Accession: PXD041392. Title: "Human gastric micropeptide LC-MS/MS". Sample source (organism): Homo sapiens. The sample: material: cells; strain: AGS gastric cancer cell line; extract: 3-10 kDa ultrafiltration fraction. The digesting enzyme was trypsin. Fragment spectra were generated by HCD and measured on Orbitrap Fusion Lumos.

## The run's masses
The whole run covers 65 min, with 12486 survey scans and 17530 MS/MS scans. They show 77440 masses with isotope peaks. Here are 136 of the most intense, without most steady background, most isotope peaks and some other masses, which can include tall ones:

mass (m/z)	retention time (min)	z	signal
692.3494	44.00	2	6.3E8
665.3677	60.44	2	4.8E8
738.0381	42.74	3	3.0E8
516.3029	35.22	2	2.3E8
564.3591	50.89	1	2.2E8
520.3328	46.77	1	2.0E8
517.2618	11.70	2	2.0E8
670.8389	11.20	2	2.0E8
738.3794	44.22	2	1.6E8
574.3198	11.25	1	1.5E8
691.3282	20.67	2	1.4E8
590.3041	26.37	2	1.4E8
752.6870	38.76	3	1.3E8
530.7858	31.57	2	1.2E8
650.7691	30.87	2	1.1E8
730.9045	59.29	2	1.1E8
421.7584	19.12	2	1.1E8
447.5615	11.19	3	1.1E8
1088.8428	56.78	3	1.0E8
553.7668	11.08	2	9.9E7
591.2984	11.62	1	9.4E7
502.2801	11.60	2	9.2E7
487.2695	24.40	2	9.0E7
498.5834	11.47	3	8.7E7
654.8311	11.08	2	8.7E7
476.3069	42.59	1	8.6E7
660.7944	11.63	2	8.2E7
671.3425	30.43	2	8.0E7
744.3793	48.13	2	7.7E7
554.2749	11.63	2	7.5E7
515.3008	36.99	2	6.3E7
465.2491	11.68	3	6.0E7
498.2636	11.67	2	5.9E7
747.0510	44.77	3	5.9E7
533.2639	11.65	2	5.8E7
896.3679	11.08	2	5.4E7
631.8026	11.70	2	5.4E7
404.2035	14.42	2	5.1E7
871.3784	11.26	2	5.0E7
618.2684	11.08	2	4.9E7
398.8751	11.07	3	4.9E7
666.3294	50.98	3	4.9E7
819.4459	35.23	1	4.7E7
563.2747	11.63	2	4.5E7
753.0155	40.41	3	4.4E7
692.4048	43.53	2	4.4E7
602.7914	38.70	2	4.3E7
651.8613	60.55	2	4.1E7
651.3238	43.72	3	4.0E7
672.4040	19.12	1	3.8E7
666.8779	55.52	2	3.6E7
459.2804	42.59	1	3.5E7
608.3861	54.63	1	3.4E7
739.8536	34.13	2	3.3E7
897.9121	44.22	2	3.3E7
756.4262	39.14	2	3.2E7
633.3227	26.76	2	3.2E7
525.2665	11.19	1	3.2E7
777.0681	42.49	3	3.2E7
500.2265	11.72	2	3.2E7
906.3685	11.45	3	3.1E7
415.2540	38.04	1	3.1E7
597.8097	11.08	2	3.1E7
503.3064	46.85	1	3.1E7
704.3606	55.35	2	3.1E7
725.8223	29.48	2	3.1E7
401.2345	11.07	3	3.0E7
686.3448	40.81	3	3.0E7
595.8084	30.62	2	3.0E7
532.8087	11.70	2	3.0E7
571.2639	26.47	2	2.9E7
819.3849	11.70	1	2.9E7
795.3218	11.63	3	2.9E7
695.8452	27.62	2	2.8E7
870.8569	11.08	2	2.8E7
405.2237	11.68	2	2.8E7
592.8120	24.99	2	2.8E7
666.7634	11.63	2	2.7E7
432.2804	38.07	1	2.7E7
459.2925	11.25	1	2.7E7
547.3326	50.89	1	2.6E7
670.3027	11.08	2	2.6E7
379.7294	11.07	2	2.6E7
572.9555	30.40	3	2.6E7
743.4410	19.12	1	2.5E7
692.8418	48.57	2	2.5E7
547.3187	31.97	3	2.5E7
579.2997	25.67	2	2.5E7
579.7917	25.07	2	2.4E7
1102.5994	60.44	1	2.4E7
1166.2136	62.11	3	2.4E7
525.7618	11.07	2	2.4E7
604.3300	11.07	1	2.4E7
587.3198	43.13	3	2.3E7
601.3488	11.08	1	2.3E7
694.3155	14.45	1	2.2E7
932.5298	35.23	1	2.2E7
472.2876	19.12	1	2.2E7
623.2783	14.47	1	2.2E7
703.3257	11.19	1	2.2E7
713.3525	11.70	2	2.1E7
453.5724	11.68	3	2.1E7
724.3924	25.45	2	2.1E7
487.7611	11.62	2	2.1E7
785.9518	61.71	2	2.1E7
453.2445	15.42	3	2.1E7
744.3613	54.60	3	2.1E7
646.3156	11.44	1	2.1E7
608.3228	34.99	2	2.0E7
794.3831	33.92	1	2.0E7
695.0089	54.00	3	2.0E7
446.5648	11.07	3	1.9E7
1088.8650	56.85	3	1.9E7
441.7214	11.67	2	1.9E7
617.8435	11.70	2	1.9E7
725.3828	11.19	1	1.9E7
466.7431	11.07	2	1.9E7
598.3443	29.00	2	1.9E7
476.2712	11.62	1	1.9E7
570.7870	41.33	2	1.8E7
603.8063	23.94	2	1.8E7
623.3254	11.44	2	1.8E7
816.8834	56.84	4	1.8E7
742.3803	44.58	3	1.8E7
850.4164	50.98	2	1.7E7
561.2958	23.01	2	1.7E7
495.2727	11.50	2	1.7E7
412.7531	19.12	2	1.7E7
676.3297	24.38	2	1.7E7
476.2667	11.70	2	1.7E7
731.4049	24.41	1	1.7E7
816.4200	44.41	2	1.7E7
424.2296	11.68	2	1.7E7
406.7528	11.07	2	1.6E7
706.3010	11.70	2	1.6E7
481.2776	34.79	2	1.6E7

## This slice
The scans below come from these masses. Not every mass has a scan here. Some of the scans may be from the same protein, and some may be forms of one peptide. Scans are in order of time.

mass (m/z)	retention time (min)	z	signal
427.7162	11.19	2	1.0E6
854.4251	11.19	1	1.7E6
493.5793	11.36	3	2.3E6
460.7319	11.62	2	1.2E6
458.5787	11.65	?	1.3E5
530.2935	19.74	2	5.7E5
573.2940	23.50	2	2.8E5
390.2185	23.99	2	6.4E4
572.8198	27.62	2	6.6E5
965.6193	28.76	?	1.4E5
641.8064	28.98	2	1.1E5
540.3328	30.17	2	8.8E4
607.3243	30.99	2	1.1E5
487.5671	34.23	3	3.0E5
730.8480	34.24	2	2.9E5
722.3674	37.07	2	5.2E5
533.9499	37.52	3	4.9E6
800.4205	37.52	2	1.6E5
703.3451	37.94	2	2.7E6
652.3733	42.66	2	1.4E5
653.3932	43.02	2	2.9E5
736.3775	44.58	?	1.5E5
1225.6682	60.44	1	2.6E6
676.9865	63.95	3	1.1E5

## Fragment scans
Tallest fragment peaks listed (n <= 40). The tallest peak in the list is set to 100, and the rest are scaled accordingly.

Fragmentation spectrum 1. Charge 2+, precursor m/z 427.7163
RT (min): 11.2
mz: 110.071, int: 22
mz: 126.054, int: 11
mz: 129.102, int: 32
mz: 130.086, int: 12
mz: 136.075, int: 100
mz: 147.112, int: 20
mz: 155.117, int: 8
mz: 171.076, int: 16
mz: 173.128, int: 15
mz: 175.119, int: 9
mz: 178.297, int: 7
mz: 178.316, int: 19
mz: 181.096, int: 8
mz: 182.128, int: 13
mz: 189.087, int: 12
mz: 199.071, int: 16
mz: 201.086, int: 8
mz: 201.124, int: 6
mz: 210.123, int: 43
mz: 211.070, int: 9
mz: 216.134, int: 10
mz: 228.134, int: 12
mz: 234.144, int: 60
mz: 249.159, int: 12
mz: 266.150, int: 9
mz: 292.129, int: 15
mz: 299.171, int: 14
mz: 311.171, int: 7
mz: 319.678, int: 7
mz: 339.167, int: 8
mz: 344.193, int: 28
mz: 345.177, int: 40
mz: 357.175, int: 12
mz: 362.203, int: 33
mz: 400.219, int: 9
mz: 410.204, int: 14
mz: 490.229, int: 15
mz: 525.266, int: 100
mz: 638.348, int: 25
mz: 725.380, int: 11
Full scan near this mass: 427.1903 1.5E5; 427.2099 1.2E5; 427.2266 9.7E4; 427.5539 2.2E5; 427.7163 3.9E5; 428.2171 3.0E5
Candidates, best first:
1. ESLYQSK: 99%
Protein: Keratin, type II cytoskeletal 1 (KRT1, P04264) (or a close relative), a common contaminant
What each peak is:
imm. Y: 136.075
y4: 525.266
y2: 234.144
y3-NH3: 345.177
y3: 362.203
y1-H2O: 129.102
y3-H2O: 344.193
y5: 638.348
y1: 147.112
b2-H2O: 199.071
SL-CO internal: 173.128
YQ internal: 292.129
y1-NH3: 130.086
a2: 189.087
y6: 725.380
y2-H2O: 216.134
y5^2: 319.678
SL internal: 201.124

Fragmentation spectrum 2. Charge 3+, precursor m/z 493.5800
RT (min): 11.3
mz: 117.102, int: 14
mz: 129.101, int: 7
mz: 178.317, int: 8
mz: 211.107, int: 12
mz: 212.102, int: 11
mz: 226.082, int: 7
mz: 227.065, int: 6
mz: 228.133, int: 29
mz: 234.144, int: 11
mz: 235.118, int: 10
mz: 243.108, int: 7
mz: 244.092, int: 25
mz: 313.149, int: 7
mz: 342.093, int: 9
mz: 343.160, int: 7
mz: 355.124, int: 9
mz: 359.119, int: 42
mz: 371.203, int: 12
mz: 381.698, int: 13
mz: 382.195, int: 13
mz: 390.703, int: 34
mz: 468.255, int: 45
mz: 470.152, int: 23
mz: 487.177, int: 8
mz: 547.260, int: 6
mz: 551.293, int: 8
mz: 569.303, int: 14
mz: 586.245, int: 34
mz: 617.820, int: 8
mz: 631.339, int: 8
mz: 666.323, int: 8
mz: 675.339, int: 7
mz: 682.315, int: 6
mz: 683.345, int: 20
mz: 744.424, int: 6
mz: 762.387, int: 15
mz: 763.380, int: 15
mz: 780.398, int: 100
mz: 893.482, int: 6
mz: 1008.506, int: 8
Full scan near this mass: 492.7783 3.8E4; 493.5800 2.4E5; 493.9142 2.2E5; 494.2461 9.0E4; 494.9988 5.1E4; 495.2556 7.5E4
Candidates, best first:
1. VQDQDLPNTPHSK: 99%
Protein: Desmocollin-1 (DSC1, Q08554), a common contaminant
What each peak is:
y7: 780.398
y4: 468.255
DQD internal: 359.119
y7^2: 390.703
b5: 586.245
b2: 228.133
QD internal: 244.092
y6: 683.345
y7-H2O: 762.387
y5: 569.303
y7-H2O^2: 381.698
b2-NH3: 211.107
y3: 371.203
y2: 234.144
PN internal: 212.102
PH internal: 235.118
y9: 1008.506
y6-NH3: 666.323
y5-H2O: 551.293
QDQD internal: 487.177
PNT internal: 313.149
b3: 343.160
y1-H2O: 129.101
y8: 893.482
PNTPH internal: 547.260

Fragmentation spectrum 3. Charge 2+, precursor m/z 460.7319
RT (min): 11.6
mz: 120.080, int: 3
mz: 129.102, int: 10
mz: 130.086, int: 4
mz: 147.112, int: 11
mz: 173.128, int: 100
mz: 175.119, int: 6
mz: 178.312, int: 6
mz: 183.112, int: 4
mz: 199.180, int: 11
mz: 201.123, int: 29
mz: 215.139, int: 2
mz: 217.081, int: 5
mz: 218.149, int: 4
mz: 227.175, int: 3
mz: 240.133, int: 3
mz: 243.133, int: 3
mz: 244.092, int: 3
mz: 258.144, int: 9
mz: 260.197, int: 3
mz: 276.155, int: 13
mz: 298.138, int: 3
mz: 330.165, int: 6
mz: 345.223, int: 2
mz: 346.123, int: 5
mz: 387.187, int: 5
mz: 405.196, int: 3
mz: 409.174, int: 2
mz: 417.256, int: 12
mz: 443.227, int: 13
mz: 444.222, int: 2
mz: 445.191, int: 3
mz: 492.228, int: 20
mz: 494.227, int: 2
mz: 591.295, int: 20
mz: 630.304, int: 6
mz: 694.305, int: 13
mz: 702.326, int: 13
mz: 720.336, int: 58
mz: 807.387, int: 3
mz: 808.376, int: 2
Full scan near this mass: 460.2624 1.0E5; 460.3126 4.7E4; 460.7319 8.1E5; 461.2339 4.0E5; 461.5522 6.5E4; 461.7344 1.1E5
Candidates, best first: no peptide assigned

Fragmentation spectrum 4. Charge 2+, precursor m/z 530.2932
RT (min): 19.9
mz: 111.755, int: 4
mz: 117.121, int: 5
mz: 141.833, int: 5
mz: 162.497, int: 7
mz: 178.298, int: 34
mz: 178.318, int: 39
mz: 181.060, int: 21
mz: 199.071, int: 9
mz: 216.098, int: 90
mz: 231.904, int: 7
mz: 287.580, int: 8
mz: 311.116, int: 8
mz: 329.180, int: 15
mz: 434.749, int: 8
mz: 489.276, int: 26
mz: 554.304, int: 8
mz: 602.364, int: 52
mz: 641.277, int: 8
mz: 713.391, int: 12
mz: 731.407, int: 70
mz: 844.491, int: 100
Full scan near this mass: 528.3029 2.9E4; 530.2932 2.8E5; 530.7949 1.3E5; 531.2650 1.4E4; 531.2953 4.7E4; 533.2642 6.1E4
Candidates, best first:
1. QSLIEDARK: 60%
2. SQLDINNKK: 5%
3. something unlisted: 35%
Protein: Tyrosine 3-monooxygenase (TH, P07101), if the peptide is right
What each peak is, taking the likeliest candidate:
y7: 844.491
b2: 216.098
y6: 731.407
y4: 489.276
b3: 329.180
y6-H2O: 713.391
b2-NH3: 199.071

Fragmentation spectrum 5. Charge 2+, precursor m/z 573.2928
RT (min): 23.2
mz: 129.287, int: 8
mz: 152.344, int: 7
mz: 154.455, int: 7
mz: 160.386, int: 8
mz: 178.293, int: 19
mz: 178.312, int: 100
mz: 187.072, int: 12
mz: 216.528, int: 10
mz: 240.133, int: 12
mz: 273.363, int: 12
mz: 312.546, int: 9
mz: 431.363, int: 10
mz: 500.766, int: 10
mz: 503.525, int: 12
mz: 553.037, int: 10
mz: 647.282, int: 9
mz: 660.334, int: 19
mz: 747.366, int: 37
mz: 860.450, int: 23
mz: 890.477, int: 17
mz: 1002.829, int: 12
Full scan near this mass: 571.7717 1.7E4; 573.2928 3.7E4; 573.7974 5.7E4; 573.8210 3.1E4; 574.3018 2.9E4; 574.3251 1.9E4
Candidates, best first:
1. ADVLSQDELR: 90%
Protein: Centriole and centriolar satellite protein OFD1 (OFD1, O75665)
What each peak is:
y6: 747.366
y7: 860.450
y5: 660.334
b2: 187.072

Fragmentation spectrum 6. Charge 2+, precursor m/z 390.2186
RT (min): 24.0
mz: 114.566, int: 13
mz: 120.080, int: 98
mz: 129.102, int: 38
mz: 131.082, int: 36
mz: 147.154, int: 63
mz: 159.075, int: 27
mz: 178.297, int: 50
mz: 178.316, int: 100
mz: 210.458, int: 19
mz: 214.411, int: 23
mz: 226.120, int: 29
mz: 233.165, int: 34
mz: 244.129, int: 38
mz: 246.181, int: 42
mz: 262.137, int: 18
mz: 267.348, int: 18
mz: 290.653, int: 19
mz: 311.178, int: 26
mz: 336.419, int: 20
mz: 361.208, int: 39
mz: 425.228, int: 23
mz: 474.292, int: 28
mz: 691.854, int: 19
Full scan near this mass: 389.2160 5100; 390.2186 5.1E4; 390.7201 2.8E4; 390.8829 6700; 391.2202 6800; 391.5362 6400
Candidates, best first:
1. GTFLDVK: 98%
Protein: SCL-interrupting locus protein (STIL, Q15468)
What each peak is:
imm. F: 120.080
y2: 246.181
y3: 361.208
y1-H2O: 129.102
a2: 131.082
y4: 474.292
b2: 159.075

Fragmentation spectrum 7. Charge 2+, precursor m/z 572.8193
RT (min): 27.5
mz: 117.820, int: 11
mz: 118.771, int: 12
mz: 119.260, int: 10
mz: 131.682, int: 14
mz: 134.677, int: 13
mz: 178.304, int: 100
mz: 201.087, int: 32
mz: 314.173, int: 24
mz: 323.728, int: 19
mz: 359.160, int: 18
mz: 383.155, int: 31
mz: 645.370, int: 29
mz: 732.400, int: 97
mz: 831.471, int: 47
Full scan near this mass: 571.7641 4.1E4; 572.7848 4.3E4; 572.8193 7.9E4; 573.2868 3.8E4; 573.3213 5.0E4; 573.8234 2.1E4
Candidates, best first:
1. EALVSSGVLNR: 90%
Protein: Intraflagellar transport protein 52 homolog (IFT52, Q9Y366)
What each peak is:
y7: 732.400
y8: 831.471
b2: 201.087
y6: 645.370
b3: 314.173

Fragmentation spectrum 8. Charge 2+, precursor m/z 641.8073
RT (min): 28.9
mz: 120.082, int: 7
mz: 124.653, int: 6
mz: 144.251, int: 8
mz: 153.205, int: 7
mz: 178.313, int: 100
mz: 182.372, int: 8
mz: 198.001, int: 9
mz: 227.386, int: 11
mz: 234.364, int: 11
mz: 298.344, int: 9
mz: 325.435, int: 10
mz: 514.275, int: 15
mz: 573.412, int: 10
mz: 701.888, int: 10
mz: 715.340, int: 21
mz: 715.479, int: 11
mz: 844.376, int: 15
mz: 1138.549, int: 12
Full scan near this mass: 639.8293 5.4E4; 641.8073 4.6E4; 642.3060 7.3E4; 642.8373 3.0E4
Candidates, best first:
1. [-17.0265]-QVDLESNPQNR: 90%
Protein: Probable helicase with zinc finger domain (HELZ, P42694)
What each peak is:
y6: 715.340
y4: 514.275
y7: 844.376

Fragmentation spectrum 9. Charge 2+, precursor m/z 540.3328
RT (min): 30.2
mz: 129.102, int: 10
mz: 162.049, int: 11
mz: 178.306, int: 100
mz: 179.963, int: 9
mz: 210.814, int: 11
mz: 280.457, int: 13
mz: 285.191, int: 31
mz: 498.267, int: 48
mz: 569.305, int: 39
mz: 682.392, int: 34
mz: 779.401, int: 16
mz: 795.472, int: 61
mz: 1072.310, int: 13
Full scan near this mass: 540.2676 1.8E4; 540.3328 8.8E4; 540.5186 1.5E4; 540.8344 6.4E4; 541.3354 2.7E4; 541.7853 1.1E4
Candidates, best first:
1. GKVIGIDHIK: 60%
2. something unlisted: 40%
Protein: Protein-L-isoaspartate(D-aspartate) O-methyltransferase (PCMT1, P22061), if the peptide is right
What each peak is:
y7: 795.472
y6: 682.392
b3: 285.191
y1-H2O: 129.102

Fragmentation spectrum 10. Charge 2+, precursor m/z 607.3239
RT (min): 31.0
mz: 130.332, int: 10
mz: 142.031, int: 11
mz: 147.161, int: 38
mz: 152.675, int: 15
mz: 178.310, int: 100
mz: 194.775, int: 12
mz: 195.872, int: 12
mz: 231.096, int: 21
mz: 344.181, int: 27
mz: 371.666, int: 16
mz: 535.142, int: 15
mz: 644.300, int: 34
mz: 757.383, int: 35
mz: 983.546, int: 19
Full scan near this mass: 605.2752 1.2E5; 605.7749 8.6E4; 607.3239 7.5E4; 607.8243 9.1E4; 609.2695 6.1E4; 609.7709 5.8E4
Candidates, best first:
1. TELILPEQDR: 90%
Protein: Protein AHNAK2 (AHNAK2, Q8IVF2)
What each peak is:
y6: 757.383
y5: 644.300
b3: 344.181
b2: 231.096
y8: 983.546

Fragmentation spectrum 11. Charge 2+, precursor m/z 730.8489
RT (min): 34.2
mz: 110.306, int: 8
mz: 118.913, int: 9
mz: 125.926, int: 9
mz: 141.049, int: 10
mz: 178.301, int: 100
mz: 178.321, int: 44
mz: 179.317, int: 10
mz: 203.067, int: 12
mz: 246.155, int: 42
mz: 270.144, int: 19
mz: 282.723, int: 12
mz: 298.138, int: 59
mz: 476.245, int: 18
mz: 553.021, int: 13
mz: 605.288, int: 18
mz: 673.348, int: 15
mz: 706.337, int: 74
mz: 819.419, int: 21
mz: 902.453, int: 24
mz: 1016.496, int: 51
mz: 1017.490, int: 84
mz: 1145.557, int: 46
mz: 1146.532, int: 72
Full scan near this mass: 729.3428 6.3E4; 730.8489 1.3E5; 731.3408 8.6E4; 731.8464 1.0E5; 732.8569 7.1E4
Candidates, best first:
1. DSLENT[-18.0106]LTETEAR: 90%
What each peak is:
y6: 706.337
b3-H2O: 298.138
y9: 1016.496
y10: 1145.557
y2: 246.155
y8: 902.453
y7: 819.419
y5: 605.288
y4: 476.245
b2: 203.067

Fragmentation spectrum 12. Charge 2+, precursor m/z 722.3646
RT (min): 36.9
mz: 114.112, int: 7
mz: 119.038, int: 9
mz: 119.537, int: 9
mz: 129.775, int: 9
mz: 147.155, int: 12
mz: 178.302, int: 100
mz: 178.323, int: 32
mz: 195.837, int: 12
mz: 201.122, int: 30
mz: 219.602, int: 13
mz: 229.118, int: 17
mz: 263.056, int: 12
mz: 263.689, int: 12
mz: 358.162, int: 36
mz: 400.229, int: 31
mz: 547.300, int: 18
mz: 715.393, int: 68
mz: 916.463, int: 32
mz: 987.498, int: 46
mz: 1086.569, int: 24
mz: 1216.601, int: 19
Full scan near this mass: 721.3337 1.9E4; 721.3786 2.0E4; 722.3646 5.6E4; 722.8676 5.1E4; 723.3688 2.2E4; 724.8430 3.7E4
Candidates, best first:
1. DIEVASNPAFPQR: 99%
Protein: Probable helicase with zinc finger domain (HELZ, P42694)
What each peak is:
y6: 715.393
y9: 987.498
b3: 358.162
y8: 916.463
y3: 400.229
a2: 201.122
y10: 1086.569
y4: 547.300
b2: 229.118

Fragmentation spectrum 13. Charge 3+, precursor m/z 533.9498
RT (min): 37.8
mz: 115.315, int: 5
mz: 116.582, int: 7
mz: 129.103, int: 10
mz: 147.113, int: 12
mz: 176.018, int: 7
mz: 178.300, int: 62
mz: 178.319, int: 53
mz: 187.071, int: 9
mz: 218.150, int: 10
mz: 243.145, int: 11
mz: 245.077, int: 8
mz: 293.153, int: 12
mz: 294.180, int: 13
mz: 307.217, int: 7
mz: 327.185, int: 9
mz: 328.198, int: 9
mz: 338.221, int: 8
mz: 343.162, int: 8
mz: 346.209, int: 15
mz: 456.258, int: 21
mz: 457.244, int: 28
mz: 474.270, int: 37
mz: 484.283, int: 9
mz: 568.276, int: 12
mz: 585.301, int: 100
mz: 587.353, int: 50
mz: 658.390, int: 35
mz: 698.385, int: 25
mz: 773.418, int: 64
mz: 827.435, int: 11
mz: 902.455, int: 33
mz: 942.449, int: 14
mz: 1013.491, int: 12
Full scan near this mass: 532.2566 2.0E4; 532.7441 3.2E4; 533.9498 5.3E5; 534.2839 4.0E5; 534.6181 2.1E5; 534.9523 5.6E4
Candidates, best first:
1. NKLNDLEDALQQAK: 99%
Protein: Keratin, type II cytoskeletal 1 (KRT1, P04264) (or a close relative), a common contaminant
What each peak is:
b5: 585.301
y7: 773.418
y5: 587.353
y4: 474.270
y6: 658.390
y8: 902.455
y4-NH3: 457.244
b6: 698.385
y4-H2O: 456.258
y3: 346.209
b8: 942.449
y5^2: 294.180
b5^2: 293.153
b5-NH3: 568.276
y1: 147.113
b9: 1013.491
b2: 243.145
b7: 827.435
y2: 218.150
y1-H2O: 129.103
y3-H2O: 328.198
DA internal: 187.071
LND internal: 343.162
ED internal: 245.077
b3-H2O: 338.221

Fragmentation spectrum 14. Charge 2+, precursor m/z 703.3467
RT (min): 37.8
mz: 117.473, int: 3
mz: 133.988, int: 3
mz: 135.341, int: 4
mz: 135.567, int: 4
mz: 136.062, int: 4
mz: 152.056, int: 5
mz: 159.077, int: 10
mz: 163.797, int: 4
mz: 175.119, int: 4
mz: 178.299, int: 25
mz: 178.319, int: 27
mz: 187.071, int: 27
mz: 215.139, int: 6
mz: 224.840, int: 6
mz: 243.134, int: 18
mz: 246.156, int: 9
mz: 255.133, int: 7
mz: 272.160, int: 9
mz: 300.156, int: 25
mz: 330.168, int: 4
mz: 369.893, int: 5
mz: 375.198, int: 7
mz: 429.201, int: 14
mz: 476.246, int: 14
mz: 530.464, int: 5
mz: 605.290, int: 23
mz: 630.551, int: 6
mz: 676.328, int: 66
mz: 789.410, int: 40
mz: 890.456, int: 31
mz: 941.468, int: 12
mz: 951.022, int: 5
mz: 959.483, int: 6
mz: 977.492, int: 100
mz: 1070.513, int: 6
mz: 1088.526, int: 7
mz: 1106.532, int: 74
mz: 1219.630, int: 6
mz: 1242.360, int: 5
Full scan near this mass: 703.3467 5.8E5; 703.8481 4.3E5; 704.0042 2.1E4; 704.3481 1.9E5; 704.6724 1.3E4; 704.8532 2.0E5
Candidates, best first:
1. DALESTLAETEAR: 99%
Protein: Keratin, type I cuticular Ha5 (KRT35, Q92764) (or a close relative), a common contaminant
What each peak is:
y9: 977.492
y10: 1106.532
y6: 676.328
y7: 789.410
y8: 890.456
b2: 187.071
b3: 300.156
y5: 605.290
LE internal: 243.134
y4: 476.246
b4: 429.201
a2: 159.077
a3: 272.160
y2: 246.156
y3: 375.198
y10-H2O: 1088.526
TL internal: 215.139
y11: 1219.630
y9-H2O: 959.483
y1: 175.119
LES internal: 330.168

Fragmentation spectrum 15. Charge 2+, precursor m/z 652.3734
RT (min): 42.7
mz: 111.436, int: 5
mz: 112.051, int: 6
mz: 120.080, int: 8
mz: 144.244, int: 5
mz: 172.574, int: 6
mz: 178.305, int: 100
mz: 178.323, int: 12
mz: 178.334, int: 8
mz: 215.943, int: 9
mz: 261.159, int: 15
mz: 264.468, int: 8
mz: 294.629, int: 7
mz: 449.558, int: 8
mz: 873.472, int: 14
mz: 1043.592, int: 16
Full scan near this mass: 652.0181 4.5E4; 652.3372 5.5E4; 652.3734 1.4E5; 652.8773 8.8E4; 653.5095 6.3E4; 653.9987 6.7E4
Candidates, best first:
1. FLKIAEVGAGGNK: 60%
2. something unlisted: 40%
Protein: Transcriptional activator protein Pur-alpha (PURA, Q00577), if the peptide is right
What each peak is:
b11: 1043.592
b2: 261.159
imm. F: 120.080

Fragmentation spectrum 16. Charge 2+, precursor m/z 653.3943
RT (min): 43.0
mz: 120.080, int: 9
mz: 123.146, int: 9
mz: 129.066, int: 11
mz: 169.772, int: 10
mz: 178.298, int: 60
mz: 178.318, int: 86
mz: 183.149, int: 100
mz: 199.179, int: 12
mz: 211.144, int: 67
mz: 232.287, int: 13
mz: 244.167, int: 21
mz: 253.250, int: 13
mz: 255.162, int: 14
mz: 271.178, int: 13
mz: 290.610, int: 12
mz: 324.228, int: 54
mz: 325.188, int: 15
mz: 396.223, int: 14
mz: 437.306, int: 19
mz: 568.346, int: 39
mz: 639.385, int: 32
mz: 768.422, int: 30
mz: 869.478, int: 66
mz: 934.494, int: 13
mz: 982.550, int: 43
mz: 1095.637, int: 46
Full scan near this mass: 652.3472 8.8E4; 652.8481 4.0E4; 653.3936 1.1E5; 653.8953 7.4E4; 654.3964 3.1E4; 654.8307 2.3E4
Candidates, best first:
1. PILLTEAPLNPK: 99%
Protein: Beta-actin-like protein 2 (ACTBL2, Q562R1) (or a close relative)
What each peak is:
a2: 183.149
b2: 211.144
y8: 869.478
b3: 324.228
y10: 1095.637
y9: 982.550
y5: 568.346
y6: 639.385
y7: 768.422
y2: 244.167
b4: 437.306
PLN internal: 325.188
APLN internal: 396.223

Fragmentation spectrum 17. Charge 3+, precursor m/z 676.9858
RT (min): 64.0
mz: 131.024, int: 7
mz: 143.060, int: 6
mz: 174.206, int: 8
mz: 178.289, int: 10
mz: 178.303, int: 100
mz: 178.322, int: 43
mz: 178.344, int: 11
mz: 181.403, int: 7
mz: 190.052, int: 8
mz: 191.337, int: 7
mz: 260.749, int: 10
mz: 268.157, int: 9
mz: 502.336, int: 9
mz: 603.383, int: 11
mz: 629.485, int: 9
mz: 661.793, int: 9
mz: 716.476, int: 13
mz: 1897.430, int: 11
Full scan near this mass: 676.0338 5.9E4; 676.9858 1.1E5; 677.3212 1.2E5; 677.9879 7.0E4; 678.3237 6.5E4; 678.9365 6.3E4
Candidates, best first:
1. [+42.0106]-M[+15.9949]DNYADLSDTELTTLLR: 90%
Protein: Emerin (EMD, P50402)
What each peak is:
y6: 716.476
y5: 603.383
y4: 502.336
b1: 190.052

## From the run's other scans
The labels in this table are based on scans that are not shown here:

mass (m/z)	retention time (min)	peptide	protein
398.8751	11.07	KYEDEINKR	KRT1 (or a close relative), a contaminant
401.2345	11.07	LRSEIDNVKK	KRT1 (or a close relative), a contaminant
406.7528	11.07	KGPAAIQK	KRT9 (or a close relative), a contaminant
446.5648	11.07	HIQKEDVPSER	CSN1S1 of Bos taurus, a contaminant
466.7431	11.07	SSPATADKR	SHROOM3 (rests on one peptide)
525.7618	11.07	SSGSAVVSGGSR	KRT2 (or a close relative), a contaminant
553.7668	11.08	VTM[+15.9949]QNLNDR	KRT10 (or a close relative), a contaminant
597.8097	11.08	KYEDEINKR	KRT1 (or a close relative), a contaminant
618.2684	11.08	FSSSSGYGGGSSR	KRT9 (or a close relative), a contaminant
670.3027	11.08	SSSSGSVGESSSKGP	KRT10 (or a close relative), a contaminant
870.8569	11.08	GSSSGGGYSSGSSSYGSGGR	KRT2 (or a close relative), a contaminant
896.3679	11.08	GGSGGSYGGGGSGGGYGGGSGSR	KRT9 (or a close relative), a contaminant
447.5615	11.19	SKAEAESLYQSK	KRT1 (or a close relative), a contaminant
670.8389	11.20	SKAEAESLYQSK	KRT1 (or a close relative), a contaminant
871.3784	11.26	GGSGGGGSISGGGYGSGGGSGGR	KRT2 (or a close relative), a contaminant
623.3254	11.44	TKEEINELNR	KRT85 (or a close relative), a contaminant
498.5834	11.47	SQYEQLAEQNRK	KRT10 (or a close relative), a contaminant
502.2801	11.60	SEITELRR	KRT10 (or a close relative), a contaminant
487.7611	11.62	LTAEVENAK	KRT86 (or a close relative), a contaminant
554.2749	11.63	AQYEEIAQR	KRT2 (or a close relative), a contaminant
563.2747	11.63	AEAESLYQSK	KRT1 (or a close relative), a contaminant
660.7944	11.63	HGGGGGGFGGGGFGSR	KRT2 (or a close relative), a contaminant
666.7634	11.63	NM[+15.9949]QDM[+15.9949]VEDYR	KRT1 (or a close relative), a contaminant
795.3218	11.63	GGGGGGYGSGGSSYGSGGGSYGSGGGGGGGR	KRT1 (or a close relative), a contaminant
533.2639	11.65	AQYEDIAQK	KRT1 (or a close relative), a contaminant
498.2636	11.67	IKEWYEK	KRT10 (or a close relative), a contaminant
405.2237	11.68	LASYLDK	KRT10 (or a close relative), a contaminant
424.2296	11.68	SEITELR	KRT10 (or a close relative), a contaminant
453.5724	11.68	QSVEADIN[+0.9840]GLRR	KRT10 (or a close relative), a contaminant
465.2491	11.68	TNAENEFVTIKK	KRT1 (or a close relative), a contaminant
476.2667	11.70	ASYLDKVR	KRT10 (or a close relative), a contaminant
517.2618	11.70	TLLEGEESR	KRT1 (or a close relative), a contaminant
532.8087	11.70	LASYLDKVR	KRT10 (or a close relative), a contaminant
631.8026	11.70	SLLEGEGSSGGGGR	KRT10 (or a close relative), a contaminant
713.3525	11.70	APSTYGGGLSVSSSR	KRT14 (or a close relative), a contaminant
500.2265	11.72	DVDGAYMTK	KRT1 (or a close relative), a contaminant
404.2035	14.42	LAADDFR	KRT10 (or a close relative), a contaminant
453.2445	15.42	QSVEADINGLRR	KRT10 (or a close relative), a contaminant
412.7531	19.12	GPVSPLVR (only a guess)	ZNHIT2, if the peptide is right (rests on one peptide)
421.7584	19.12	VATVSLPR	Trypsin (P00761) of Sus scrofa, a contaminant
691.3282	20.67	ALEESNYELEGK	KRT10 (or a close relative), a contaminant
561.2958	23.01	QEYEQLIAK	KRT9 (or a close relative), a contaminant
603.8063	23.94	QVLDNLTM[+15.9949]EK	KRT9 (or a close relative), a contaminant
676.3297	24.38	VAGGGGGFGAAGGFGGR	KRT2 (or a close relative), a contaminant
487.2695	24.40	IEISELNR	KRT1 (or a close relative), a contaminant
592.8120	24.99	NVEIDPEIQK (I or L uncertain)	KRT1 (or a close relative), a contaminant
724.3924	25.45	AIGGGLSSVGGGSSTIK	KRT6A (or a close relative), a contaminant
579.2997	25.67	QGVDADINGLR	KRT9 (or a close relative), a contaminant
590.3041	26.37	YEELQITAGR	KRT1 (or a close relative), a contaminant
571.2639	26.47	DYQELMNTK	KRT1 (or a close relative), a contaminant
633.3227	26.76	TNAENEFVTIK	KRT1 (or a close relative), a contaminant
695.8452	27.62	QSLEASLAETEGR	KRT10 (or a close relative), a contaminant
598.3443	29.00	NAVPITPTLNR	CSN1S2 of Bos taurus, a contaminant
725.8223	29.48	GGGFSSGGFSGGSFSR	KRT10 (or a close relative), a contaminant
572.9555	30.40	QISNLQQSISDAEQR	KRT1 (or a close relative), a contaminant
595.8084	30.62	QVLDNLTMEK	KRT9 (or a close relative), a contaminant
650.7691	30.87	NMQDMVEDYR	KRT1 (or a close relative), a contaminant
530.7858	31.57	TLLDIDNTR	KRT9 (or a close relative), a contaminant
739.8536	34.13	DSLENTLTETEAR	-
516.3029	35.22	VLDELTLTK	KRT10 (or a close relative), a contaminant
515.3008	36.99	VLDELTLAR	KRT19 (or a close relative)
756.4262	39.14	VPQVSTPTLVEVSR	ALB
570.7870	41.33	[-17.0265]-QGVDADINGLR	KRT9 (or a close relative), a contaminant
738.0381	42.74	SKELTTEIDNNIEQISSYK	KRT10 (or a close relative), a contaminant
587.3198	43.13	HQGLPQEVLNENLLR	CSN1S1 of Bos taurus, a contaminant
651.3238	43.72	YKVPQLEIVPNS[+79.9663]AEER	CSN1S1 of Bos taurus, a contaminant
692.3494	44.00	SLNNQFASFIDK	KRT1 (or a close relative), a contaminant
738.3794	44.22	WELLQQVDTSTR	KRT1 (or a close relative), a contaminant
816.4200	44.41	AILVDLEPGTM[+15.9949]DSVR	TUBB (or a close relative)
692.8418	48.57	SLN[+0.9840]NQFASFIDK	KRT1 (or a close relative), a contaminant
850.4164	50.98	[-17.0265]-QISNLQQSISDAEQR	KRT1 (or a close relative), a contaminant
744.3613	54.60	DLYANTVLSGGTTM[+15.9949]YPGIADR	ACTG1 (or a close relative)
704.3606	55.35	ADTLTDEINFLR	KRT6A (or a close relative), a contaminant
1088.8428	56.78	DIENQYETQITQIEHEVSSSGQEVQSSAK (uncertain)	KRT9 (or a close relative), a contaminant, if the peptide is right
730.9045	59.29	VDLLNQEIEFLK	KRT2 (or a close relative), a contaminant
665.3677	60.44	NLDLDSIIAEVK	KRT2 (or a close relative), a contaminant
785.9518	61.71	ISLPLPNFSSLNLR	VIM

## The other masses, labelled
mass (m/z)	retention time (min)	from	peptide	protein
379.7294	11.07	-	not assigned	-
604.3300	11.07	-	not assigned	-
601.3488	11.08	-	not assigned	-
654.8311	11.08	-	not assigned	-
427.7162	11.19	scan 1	ESLYQSK	KRT1 (or a close relative), a contaminant
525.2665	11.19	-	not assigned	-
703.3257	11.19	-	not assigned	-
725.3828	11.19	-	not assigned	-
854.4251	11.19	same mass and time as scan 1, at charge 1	ESLYQSK	KRT1 (or a close relative), a contaminant
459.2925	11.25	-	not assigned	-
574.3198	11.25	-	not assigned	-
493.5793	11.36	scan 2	VQDQDLPNTPHSK	DSC1, a contaminant
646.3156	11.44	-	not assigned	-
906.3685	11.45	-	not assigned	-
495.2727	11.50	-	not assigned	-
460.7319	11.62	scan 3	not assigned	-
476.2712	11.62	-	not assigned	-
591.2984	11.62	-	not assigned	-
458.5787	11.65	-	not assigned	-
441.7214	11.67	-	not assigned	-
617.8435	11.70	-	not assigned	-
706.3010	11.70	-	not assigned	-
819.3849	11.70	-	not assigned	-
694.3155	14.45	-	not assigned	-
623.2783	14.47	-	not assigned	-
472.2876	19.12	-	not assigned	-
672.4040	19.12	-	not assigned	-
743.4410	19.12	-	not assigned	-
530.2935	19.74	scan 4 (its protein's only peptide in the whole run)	QSLIEDARK (uncertain)	TH, if the peptide is right (rests on one peptide)
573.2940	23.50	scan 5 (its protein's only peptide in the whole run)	ADVLSQDELR	OFD1 (rests on one peptide)
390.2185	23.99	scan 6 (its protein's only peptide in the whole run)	GTFLDVK	STIL (rests on one peptide)
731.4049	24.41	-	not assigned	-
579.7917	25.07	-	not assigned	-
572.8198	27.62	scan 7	EALVSSGVLNR	IFT52
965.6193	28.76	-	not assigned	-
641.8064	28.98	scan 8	[-17.0265]-QVDLESNPQNR	HELZ
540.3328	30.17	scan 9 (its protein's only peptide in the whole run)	GKVIGIDHIK (uncertain)	PCMT1, if the peptide is right (rests on one peptide)
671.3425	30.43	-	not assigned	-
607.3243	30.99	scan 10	TELILPEQDR	AHNAK2
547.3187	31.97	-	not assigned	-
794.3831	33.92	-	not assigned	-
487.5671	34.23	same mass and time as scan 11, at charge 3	DSLENT[-18.0106]LTETEAR	-
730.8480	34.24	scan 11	DSLENT[-18.0106]LTETEAR	-
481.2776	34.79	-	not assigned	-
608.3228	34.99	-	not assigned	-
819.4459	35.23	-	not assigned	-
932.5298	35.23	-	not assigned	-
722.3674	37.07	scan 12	DIEVASNPAFPQR	HELZ
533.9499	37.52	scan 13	NKLNDLEDALQQAK	KRT1 (or a close relative), a contaminant
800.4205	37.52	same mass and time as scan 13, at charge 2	NKLNDLEDALQQAK	KRT1 (or a close relative), a contaminant
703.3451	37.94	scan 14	DALESTLAETEAR	KRT35 (or a close relative), a contaminant
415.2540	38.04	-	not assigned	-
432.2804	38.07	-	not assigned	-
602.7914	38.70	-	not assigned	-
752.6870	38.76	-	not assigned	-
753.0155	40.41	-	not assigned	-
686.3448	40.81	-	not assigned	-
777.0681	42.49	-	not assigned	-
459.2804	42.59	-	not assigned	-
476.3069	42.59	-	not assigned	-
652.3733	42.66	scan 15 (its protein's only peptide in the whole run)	FLKIAEVGAGGNK (uncertain)	PURA, if the peptide is right (rests on one peptide)
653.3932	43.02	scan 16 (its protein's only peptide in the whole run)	PILLTEAPLNPK	ACTBL2 (or a close relative) (rests on one peptide)
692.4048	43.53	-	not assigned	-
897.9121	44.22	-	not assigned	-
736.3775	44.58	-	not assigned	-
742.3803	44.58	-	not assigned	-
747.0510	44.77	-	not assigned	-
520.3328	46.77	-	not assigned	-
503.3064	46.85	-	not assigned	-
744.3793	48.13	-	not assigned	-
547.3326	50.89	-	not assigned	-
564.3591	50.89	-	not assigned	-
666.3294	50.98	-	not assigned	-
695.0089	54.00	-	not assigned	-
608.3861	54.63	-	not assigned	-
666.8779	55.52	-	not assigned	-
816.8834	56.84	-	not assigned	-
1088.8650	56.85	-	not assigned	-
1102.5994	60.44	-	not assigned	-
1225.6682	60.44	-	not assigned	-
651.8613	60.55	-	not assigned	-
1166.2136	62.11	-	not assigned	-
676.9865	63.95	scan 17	[+42.0106]-M[+15.9949]DNYADLSDTELTTLLR	EMD

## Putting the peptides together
- Scans 1 and 13: 2 peptides of Keratin, type II cytoskeletal 1 (KRT1, P04264), a common contaminant. These scans cover residues 370-376 and 442-455 of its 644 residues.
- Scans 8 and 12: 2 peptides of Probable helicase with zinc finger domain (HELZ, P42694). These scans cover residues 1306-1316 and 1640-1652 of its 1942 residues.